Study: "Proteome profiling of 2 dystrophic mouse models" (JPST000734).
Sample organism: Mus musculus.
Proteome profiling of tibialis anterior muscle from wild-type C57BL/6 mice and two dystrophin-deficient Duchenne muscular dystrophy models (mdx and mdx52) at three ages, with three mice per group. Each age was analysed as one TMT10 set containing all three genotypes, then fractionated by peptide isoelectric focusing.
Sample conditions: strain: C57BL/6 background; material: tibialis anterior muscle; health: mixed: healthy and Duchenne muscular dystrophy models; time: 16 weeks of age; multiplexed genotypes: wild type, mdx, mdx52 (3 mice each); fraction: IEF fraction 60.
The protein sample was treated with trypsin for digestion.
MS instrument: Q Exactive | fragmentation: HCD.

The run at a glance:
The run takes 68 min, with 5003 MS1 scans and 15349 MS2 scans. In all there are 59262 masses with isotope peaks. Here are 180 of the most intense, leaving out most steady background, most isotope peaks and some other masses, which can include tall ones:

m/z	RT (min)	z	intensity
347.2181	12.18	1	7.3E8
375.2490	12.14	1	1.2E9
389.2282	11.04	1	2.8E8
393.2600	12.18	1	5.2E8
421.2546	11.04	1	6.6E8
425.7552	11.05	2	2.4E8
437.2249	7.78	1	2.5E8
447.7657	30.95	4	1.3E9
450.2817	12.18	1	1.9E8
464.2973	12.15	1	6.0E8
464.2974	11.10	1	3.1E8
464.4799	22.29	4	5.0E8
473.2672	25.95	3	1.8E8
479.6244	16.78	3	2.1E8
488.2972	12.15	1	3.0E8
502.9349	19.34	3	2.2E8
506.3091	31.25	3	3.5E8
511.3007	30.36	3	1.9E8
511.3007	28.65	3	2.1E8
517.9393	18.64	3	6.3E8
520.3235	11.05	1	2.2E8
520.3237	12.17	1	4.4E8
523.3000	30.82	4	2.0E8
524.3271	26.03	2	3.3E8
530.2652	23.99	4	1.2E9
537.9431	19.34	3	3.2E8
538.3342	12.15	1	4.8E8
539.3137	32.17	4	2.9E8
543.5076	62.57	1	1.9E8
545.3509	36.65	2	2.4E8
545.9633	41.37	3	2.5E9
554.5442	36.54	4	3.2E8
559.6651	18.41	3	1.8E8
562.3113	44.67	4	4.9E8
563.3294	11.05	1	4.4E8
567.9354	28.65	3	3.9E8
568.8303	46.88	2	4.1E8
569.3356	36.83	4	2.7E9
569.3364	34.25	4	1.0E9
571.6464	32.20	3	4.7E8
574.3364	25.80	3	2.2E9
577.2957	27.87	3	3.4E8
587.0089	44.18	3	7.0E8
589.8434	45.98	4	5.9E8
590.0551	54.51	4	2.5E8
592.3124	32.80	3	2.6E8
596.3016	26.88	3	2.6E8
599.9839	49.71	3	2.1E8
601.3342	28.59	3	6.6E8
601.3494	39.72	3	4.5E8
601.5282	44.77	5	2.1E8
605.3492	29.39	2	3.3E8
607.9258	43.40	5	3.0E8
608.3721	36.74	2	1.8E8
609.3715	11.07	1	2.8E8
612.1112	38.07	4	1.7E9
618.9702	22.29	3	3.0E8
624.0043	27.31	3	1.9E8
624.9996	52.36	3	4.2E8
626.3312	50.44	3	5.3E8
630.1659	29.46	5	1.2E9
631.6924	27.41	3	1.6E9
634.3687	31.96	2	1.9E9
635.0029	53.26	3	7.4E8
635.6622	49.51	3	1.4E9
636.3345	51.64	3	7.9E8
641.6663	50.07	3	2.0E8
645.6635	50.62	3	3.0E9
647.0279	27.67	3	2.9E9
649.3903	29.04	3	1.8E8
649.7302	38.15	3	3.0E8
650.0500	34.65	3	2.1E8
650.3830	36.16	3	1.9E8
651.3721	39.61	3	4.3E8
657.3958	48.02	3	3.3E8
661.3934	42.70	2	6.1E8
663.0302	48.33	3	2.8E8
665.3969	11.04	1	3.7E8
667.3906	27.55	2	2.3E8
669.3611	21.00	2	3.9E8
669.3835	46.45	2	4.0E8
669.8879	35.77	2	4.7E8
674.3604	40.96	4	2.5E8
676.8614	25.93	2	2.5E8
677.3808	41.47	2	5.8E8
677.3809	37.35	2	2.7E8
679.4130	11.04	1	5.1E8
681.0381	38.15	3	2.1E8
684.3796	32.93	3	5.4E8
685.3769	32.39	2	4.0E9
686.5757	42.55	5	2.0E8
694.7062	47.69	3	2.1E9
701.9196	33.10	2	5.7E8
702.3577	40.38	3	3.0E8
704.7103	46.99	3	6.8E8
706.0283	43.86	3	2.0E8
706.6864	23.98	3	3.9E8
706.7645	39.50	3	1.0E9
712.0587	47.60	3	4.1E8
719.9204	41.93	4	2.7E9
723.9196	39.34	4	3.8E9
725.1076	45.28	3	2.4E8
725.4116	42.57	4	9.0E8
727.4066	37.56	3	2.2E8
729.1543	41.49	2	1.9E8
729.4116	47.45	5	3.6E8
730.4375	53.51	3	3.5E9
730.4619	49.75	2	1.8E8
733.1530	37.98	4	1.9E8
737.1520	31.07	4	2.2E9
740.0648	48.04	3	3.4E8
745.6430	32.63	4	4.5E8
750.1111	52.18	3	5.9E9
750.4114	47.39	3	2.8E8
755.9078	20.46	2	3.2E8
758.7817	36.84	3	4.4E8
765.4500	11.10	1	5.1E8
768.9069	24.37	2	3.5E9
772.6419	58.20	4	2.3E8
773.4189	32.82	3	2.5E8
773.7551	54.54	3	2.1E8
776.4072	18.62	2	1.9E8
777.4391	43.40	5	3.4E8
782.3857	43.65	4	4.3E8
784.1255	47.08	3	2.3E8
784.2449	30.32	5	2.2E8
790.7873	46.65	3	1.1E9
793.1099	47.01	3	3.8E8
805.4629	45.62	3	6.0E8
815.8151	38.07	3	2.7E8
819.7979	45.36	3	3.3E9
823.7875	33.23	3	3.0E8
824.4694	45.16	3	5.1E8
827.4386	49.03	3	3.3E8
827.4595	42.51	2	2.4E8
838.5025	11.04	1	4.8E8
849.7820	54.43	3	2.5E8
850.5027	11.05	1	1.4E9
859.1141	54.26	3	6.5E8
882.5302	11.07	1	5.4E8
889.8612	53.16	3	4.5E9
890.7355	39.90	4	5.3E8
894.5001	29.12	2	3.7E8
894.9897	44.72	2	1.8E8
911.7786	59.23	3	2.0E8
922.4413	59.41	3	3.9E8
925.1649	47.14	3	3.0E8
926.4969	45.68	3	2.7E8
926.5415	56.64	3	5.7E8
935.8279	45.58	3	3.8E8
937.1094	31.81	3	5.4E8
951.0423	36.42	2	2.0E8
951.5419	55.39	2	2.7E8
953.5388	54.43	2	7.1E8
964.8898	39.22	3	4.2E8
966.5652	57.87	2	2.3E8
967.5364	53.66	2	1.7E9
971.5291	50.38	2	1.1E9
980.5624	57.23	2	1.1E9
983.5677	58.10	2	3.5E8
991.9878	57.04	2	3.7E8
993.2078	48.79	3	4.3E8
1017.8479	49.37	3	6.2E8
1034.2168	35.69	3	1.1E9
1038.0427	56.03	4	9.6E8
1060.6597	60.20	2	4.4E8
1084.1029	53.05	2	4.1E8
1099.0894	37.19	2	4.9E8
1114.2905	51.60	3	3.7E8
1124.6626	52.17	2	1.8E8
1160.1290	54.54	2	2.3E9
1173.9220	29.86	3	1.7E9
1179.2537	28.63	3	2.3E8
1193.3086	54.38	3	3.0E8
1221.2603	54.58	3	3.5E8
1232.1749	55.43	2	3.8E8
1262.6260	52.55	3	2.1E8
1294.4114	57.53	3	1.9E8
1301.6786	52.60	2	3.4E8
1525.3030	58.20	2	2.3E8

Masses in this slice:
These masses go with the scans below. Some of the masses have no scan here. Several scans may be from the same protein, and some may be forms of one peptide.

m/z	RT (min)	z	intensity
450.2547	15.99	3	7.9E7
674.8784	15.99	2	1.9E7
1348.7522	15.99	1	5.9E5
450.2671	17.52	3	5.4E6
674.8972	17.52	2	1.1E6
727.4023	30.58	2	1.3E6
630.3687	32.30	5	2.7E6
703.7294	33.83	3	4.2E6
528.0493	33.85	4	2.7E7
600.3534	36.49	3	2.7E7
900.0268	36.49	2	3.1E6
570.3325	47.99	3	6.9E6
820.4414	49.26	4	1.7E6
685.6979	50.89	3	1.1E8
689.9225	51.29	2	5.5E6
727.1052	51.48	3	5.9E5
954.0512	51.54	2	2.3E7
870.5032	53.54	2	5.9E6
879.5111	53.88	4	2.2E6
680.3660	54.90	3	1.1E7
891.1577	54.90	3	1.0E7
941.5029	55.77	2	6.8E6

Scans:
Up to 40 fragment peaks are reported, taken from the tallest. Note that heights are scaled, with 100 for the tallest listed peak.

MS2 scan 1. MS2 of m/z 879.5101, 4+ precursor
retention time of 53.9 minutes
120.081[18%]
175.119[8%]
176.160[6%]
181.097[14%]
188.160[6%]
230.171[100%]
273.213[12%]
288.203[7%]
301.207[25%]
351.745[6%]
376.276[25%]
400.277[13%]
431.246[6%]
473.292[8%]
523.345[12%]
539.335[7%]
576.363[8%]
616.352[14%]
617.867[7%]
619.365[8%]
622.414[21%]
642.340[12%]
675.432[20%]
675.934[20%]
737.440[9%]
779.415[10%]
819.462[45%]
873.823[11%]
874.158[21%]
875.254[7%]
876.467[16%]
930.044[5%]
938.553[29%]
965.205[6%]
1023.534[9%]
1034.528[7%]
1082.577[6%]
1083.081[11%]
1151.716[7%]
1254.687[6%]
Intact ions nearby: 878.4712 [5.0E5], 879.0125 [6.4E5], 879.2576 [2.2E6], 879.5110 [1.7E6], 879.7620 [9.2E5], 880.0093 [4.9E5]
Peptide matches:
- [TMT6plex]-AVSEYVSSIK[TMT6plex]DPSNLDVVGK[TMT6plex]DVFK[TMT6plex] via the M+2 peak (high)
Ions assigned: 120.081 Imm-F, 230.171 tag ion, 273.213 a1, 301.207 b1, 376.276 y1, 400.277 b2, 473.292 internal-K[TMT6plex]D, 523.345 y2, 539.335 y5-NH3++, 576.363 y6++, 616.352 b4, 622.414 y3, 675.432 y8++, 675.934 y8++ isotope, 737.440 y4, 779.415 b5, 819.462 b11++, 930.044 y13-NH3++, 938.553 y13++, 1034.528 b8-H2O, 1082.577 b16++, 1083.081 b16++ isotope, 1151.716 y6

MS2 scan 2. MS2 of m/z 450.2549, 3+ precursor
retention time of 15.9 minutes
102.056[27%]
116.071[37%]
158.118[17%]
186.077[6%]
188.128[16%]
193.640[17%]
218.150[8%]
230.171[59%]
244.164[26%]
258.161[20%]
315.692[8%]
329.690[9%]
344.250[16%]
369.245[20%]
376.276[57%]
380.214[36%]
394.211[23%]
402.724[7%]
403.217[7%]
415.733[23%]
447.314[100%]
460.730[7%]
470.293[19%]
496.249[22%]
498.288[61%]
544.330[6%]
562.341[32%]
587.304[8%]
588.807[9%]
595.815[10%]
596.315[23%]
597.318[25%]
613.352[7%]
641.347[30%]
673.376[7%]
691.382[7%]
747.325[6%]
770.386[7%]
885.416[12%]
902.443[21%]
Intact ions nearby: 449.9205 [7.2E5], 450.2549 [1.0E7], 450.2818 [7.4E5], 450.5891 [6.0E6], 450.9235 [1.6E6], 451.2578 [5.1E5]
Peptide matches:
- [TMT6plex]-REE[Methyl]EDAK[TMT6plex] (high)
Ions assigned: 102.056 Imm-E, 193.640 b1++, 230.171 tag ion, 258.161 b2++, 329.690 b3++, 376.276 y1, 394.211 b4++, 447.314 y2, 498.288 b2-NH3, 544.330 y3-H2O, 562.341 y3, 641.347 b3-NH3, 673.376 y4-H2O, 691.382 y4, 770.386 b4-NH3, 885.416 b5-NH3, 902.443 b5

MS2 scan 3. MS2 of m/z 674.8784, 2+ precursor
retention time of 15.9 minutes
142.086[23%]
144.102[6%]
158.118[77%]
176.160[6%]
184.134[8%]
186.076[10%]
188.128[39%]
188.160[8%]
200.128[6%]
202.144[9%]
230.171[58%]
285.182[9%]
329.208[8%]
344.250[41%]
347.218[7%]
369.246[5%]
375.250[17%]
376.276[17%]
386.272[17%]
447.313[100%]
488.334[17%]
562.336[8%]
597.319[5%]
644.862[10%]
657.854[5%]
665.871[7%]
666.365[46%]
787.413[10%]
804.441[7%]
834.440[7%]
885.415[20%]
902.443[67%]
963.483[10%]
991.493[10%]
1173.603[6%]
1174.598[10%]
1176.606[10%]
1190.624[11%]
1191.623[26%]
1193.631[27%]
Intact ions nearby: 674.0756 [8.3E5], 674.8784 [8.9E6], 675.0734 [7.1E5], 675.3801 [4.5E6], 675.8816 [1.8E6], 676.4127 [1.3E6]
Peptide matches:
- [TMT6plex]-REE[Methyl]EDAK[TMT6plex] (low)
- [TMT6plex]-REEE[Methyl]DAK[TMT6plex] (low)
Ions assigned, taking the likeliest candidate: 230.171 tag ion, 376.276 y1, 386.272 b1, 447.313 y2, 562.336 y3, 665.871 precursor-H2O++, 666.365 precursor-NH3++, 787.413 b4, 834.440 y5, 885.415 b5-NH3, 902.443 b5, 963.483 y6

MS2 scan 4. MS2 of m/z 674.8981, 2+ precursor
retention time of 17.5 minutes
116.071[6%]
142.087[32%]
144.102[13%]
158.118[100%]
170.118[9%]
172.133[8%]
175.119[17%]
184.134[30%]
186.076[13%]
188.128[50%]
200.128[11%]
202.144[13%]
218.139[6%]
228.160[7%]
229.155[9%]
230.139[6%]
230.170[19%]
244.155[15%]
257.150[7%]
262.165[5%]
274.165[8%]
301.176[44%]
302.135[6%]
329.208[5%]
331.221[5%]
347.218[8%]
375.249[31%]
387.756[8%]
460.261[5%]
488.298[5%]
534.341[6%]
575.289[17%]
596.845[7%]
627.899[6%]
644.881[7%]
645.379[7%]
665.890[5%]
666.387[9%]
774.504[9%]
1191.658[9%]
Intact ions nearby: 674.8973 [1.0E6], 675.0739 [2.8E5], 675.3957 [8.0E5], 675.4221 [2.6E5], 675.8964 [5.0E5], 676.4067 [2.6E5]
Peptide matches:
- [TMT6plex]-TEDK[TMT6plex]IER (high)
Ions assigned: 175.119 y1, 230.170 tag ion, 331.221 b1, 387.756 y4++, 460.261 b2, 575.289 b3, 665.890 precursor-H2O++, 666.387 precursor-NH3++, 774.504 y4

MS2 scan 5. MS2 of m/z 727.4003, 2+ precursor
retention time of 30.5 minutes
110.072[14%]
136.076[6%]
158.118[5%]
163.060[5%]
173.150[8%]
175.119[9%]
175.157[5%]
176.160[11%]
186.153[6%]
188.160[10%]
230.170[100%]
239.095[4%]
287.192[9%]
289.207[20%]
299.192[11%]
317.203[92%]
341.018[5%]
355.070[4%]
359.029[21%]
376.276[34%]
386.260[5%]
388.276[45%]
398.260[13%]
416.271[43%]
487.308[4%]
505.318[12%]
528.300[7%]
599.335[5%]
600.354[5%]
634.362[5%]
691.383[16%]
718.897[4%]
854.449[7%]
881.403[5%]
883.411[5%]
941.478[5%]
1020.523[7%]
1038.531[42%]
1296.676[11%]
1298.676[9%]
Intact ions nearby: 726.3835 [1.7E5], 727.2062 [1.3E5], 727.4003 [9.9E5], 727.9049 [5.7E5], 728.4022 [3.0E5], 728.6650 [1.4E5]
Peptide matches:
- [TMT6plex]-SVPSYGEEK[TMT6plex] (very high)
Ions assigned: 136.076 Imm-Y, 230.170 tag ion, 289.207 a1, 317.203 b1, 376.276 y1, 388.276 a2, 398.260 b2-H2O, 416.271 b2, 487.308 y2-H2O, 505.318 y2, 600.354 b4, 634.362 y3, 691.383 y4, 854.449 y5, 941.478 y6, 1020.523 y7-H2O, 1038.531 y7

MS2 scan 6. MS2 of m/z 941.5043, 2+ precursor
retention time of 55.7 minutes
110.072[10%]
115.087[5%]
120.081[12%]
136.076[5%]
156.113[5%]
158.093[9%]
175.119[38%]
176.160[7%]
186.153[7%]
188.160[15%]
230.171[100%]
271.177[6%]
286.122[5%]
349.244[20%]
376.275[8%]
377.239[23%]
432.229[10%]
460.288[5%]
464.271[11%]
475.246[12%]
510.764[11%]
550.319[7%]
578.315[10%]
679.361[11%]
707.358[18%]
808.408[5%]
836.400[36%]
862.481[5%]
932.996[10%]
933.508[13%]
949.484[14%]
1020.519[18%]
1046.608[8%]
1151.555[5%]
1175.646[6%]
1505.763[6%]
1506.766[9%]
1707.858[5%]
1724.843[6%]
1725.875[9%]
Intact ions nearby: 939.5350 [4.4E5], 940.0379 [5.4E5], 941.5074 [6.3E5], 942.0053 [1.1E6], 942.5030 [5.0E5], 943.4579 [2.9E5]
Peptide matches:
- [TMT6plex]-FSNEEIAMATVTALR (very high)
Ions assigned: 120.081 Imm-F, 158.093 y1-NH3, 175.119 y1, 230.171 tag ion, 271.177 y2-NH3, 349.244 a1, 377.239 b1, 460.288 y4, 464.271 b2, 550.319 a3, 578.315 b3, 679.361 a4, 707.358 b4, 808.408 a5, 836.400 b5, 862.481 y8, 932.996 precursor-NH3++, 949.484 b6, 1020.519 b7, 1046.608 y10, 1151.555 b8, 1175.646 y11, 1505.763 y14, 1506.766 y14 isotope

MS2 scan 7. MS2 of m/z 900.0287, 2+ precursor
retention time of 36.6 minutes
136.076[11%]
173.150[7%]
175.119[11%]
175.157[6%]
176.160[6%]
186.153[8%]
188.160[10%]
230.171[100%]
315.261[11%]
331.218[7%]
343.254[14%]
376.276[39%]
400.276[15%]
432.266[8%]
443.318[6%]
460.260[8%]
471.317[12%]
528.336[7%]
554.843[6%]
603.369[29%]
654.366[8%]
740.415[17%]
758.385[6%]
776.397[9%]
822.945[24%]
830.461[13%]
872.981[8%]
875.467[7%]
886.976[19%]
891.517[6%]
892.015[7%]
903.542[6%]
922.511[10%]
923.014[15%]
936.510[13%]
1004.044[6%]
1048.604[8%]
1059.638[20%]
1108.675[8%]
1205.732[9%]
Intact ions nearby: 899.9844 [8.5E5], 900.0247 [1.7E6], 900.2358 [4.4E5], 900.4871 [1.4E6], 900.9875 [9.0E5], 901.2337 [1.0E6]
Peptide matches:
- [TMT6plex]-LGAGPDGVEEIK[TMT6plex]R (very high)
Ions assigned: 175.119 y1, 230.171 tag ion, 315.261 a1, 343.254 b1, 400.276 b2, 443.318 a3, 471.317 b3, 528.336 b4, 740.415 b6, 891.517 precursor-NH3++, 892.015 precursor-NH3++ isotope, 903.542 y5, 1059.638 y7

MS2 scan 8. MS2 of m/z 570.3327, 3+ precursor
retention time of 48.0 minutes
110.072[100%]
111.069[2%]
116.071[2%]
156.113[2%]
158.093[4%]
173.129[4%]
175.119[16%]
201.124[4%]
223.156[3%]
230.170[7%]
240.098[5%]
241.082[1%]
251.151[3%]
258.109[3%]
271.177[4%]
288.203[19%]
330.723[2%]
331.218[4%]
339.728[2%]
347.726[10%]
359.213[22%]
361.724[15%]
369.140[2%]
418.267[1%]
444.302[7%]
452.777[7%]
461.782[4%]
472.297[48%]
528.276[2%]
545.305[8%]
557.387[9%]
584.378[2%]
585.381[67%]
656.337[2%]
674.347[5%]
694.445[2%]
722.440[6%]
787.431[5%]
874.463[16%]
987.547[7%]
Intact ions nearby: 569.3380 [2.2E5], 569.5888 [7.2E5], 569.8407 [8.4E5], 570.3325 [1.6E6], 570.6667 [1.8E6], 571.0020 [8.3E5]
Peptide matches:
- [TMT6plex]-ELLHLSIEQEIR (very high)
Ions assigned: 110.072 Imm-H, 158.093 y1-NH3, 173.129 internal-LS-CO, 175.119 y1, 201.124 internal-LS, 223.156 internal-LH-CO, 230.170 tag ion, 240.098 internal-EQ-H2O, 251.151 internal-LH, 258.109 internal-EQ, 271.177 y2-NH3, 288.203 y2, 331.218 a1, 359.213 b1, 361.724 b4++, 418.267 b5++, 444.302 a2, 452.777 b6-H2O++, 461.782 b6++, 472.297 b2, 528.276 y4-NH3, 545.305 y4, 557.387 a3, 585.381 b3, 656.337 y5-H2O, 674.347 y5, 694.445 a4, 722.440 b4, 787.431 y6, 874.463 y7, 987.547 y8

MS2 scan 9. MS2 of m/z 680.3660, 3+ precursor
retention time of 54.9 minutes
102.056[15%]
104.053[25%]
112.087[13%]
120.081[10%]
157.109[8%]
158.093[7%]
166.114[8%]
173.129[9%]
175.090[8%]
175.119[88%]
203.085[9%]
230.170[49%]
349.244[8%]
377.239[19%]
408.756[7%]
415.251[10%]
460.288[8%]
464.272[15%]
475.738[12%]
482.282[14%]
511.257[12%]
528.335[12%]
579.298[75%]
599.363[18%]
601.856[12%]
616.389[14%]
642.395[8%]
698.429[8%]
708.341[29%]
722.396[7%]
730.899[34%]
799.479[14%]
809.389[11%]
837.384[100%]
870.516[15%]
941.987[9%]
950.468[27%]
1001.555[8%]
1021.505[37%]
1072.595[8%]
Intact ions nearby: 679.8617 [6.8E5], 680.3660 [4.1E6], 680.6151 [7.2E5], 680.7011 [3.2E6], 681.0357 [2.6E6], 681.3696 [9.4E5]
Against scan 6, the neutral mass is about 157.08 Da heavier. Recurring here: that scan's b1, b2 and y1.
Peptide matches:
- [TMT6plex]-FSN[Deamidated]EEIAMATVTALRR (very high)
Ions assigned: 102.056 Imm-E, 104.053 Imm-M, 112.087 Imm-R-NH3, 120.081 Imm-F, 157.109 y1-H2O, 158.093 y1-NH3, 166.114 y2++, 175.090 internal-AM-CO, 175.119 y1, 203.085 internal-AM, 230.170 tag ion, 349.244 a1, 377.239 b1, 408.756 y7++, 464.272 b2, 579.298 b3, 599.363 y5-NH3, 601.856 y11++, 616.389 y5, 698.429 y6-NH3, 708.341 b4, 730.899 y13++, 799.479 y7-NH3, 809.389 a5, 837.384 b5, 870.516 y8-NH3, 950.468 b6, 1001.555 y9-NH3, 1021.505 b7, 1072.595 y10-NH3

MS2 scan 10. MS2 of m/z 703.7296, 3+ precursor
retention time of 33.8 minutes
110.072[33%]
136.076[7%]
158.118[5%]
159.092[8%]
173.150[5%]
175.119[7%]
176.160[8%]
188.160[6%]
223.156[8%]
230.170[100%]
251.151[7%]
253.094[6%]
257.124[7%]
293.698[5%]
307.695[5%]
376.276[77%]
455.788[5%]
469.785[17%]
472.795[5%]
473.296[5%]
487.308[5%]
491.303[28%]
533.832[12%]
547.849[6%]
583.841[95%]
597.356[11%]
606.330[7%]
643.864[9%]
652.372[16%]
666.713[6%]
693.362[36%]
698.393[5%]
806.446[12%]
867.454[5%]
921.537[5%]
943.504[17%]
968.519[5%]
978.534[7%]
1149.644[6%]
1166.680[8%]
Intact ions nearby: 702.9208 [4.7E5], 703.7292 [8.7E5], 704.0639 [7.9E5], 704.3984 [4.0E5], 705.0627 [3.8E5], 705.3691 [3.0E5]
Peptide matches:
- [TMT6plex]-RK[Succinyl]PLNIDHLSDDK[TMT6plex] (high)
Ions assigned: 110.072 Imm-H, 223.156 internal-HL-CO, 230.170 tag ion, 251.151 internal-HL, 253.094 internal-DH, 307.695 b2++, 376.276 y1, 469.785 b5++, 473.296 y2-H2O, 491.303 y2, 583.841 b7++, 597.356 b2-NH3, 606.330 y3, 652.372 b8++, 693.362 y4, 806.446 y5, 867.454 b12++, 921.537 b5-NH3, 943.504 y6, 1149.644 b7-NH3, 1166.680 b7

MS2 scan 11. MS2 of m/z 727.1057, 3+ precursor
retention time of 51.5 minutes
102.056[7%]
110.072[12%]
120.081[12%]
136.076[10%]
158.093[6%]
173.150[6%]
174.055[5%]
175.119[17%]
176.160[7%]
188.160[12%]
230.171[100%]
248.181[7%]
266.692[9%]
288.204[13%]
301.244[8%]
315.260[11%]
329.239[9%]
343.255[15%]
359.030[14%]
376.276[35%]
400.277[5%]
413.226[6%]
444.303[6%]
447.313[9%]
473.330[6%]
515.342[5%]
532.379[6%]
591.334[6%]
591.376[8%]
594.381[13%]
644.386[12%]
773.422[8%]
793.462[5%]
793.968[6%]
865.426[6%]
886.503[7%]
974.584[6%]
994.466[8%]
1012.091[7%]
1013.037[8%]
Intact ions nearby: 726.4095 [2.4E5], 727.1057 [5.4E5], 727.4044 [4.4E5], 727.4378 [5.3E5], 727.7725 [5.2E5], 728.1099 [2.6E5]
Peptide matches:
- [TMT6plex]-LTAEELLNK[TMT6plex]DFAK[TMT6plex] (very high)
Ions assigned: 102.056 Imm-E, 120.081 Imm-F, 230.171 tag ion, 315.260 a1, 343.255 b1, 376.276 y1, 444.303 b2, 447.313 y2, 515.342 b3, 594.381 y3, 644.386 b4, 773.422 b5, 793.462 b10++, 793.968 b10++ isotope, 886.503 b6

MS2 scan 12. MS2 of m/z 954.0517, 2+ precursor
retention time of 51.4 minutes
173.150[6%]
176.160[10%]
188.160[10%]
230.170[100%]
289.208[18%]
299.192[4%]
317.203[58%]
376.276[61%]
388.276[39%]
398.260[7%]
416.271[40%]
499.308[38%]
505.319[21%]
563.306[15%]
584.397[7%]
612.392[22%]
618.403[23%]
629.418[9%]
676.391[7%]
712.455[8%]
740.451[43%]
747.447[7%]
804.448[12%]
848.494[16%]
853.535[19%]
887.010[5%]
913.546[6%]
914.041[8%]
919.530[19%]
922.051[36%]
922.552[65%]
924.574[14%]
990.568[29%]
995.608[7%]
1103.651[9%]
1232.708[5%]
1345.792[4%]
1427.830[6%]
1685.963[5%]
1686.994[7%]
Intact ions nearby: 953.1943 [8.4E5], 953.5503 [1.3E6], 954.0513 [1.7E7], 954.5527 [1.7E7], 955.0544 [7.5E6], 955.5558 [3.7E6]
Peptide matches:
- [TMT6plex]-SVM[Oxidation]LQIAATELEK[TMT6plex] (very high)
Ions assigned: 230.170 tag ion, 289.208 a1, 317.203 b1, 376.276 y1, 388.276 a2, 398.260 b2-H2O, 416.271 b2, 499.308 b3-CH4SO, 505.319 y2, 563.306 b3, 612.392 b4-CH4SO, 618.403 y3, 676.391 b4, 740.451 b5-CH4SO, 747.447 y4, 804.448 b5, 848.494 y5, 853.535 b6-CH4SO, 919.530 y6, 922.051 precursor-CH4SO++, 922.552 precursor-CH4SO++ isotope, 924.574 b7-CH4SO, 990.568 y7, 995.608 b8-CH4SO, 1103.651 y8, 1427.830 y11-CH4SO

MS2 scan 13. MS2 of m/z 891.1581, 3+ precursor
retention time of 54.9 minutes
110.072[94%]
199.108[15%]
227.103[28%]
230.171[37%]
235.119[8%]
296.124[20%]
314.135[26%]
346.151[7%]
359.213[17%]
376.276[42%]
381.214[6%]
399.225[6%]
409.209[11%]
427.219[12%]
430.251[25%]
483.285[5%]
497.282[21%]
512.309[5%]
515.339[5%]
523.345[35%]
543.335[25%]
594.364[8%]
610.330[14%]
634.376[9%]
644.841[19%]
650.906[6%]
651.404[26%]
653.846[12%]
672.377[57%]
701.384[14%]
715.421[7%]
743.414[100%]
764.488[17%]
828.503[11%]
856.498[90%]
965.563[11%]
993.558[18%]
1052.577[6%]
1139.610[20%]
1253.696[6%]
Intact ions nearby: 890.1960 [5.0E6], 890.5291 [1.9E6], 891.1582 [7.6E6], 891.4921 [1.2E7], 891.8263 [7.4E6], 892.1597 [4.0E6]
Peptide matches:
- [TMT6plex]-EAIEALHPESLISC[Carbamidomethyl]QLQFK[TMT6plex] (very high)
Ions assigned: 110.072 Imm-H, 199.108 internal-PE-CO, 227.103 internal-PE, 230.171 tag ion, 235.119 internal-HP, 296.124 internal-PES-H2O, 314.135 internal-PES, 359.213 b1, 376.276 y1, 427.219 internal-PESL, 430.251 b2, 497.282 b7++, 515.339 a3, 523.345 y2, 543.335 b3, 610.330 b9++, 634.376 y3-NH3, 644.841 b10-H2O++, 651.404 y3, 653.846 b10++, 672.377 b4, 701.384 b11-H2O++, 715.421 a5, 743.414 b5, 764.488 y4, 828.503 a6, 856.498 b6, 965.563 a7, 993.558 b7, 1052.577 y6, 1139.610 y7

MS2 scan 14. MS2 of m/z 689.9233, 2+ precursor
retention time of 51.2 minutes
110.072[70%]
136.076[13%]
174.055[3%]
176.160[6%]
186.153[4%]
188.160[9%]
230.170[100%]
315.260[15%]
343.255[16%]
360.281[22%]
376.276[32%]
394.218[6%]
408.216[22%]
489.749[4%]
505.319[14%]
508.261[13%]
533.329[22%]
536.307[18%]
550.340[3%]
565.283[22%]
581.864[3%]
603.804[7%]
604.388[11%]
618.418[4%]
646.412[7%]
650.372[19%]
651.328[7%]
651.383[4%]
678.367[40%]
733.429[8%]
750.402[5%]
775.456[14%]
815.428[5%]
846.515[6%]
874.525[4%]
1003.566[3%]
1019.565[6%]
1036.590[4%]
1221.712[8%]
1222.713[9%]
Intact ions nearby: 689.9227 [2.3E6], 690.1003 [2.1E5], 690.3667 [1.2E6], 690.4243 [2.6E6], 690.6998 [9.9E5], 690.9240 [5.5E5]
Peptide matches:
- [TMT6plex]-LW[Trp->Kynurenin]LEVEK[TMT6plex] (high)
Ions assigned: 230.170 tag ion, 315.260 a1, 343.255 b1, 376.276 y1, 505.319 y2, 533.329 b2, 604.388 y3, 618.418 a3, 646.412 b3, 733.429 y4, 775.456 b4, 846.515 y5, 874.525 b5, 1003.566 b6, 1019.565 y6-NH3, 1036.590 y6

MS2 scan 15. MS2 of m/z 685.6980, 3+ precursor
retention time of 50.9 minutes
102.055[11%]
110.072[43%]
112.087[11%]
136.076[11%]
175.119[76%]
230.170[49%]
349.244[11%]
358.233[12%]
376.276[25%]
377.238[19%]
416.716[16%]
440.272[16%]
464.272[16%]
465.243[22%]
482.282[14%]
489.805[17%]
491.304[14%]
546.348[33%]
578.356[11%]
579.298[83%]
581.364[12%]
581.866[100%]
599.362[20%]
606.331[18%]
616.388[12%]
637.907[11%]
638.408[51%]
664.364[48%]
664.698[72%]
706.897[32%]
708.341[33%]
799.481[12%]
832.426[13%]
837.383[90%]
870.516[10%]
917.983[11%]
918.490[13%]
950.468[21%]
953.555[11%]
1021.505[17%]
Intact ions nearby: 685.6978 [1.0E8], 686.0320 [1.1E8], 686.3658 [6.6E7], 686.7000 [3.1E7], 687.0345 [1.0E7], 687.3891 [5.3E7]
Against scan 9, the neutral mass is about 16.00 Da heavier. The peaks in common include scan 9's b2, b3, b4, b5, b6, b7, y1 and y5.
Peptide matches:
- [TMT6plex]-FSN[Deamidated]EEIAM[Oxidation]ATVTALRR (very high)
Ions assigned: 102.055 Imm-E, 112.087 Imm-R-NH3, 175.119 y1, 230.170 tag ion, 349.244 a1, 358.233 y6++, 377.238 b1, 464.272 b2, 579.298 b3, 599.362 y5-NH3, 616.388 y5, 664.364 precursor-CH4SO+++, 664.698 precursor-CH4SO+++ isotope, 708.341 b4, 799.481 y7-NH3, 837.383 b5, 870.516 y8-NH3, 950.468 b6, 1021.505 b7

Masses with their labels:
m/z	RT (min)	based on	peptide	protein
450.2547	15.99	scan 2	[TMT6plex]-REE[Methyl]EDAK[TMT6plex]	Tnnt3
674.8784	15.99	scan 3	[TMT6plex]-REE[Methyl]EDAK[TMT6plex] (site uncertain)	Tnnt3
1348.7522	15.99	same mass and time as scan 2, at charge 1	[TMT6plex]-REE[Methyl]EDAK[TMT6plex]	Tnnt3
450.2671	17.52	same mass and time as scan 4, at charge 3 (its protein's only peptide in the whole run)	[TMT6plex]-TEDK[TMT6plex]IER	Fam120c (rests on one peptide)
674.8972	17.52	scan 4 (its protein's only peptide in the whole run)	[TMT6plex]-TEDK[TMT6plex]IER	Fam120c (rests on one peptide)
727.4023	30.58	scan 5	[TMT6plex]-SVPSYGEEK[TMT6plex]	Ppp1r3a
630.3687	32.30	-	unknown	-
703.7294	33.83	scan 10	[TMT6plex]-RK[Succinyl]PLNIDHLSDDK[TMT6plex]	Tnnt3
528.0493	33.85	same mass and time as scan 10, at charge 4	[TMT6plex]-RK[Succinyl]PLNIDHLSDDK[TMT6plex]	Tnnt3
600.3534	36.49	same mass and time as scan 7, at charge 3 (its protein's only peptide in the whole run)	[TMT6plex]-LGAGPDGVEEIK[TMT6plex]R	Rps6ka3 (rests on one peptide)
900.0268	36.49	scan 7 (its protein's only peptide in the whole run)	[TMT6plex]-LGAGPDGVEEIK[TMT6plex]R	Rps6ka3 (rests on one peptide)
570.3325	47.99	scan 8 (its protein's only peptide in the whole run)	[TMT6plex]-ELLHLSIEQEIR	Uaca (rests on one peptide)
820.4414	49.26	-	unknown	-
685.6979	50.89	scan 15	[TMT6plex]-FSN[Deamidated]EEIAM[Oxidation]ATVTALRR	Aldoa
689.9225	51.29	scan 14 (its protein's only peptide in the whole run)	[TMT6plex]-LW[Trp->Kynurenin]LEVEK[TMT6plex]	Myom3 (rests on one peptide)
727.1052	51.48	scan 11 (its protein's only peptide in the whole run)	[TMT6plex]-LTAEELLNK[TMT6plex]DFAK[TMT6plex]	Aak1 (rests on one peptide)
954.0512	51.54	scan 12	[TMT6plex]-SVM[Oxidation]LQIAATELEK[TMT6plex]	Tnni2
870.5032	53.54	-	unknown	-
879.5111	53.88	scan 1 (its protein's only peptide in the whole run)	[TMT6plex]-AVSEYVSSIK[TMT6plex]DPSNLDVVGK[TMT6plex]DVFK[TMT6plex] via the M+2 peak	Fam120c (rests on one peptide)
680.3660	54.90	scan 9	[TMT6plex]-FSN[Deamidated]EEIAMATVTALRR	Aldoa
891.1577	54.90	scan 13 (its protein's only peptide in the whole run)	[TMT6plex]-EAIEALHPESLISC[Carbamidomethyl]QLQFK[TMT6plex]	Nup210 (rests on one peptide)
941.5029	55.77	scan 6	[TMT6plex]-FSNEEIAMATVTALR	Aldoa

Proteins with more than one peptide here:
- Scans 1 and 4: 2 peptides of Constitutive coactivator of PPAR-gamma-like protein 2 (Fam120c, Q8C3F2). These scans cover residues 356-379 and 385-391 of its 1091 residues.
- Scans 2, 3 and 10: 2 peptides of Troponin T, fast skeletal muscle (Tnnt3, Q9QZ47). These scans cover residues 142-148 and 197-209 of its 272 residues.
- Scans 6, 9 and 15: 2 peptides of Fructose-bisphosphate aldolase A (Aldoa, P05064). These scans cover residues 244-259 of its 364 residues.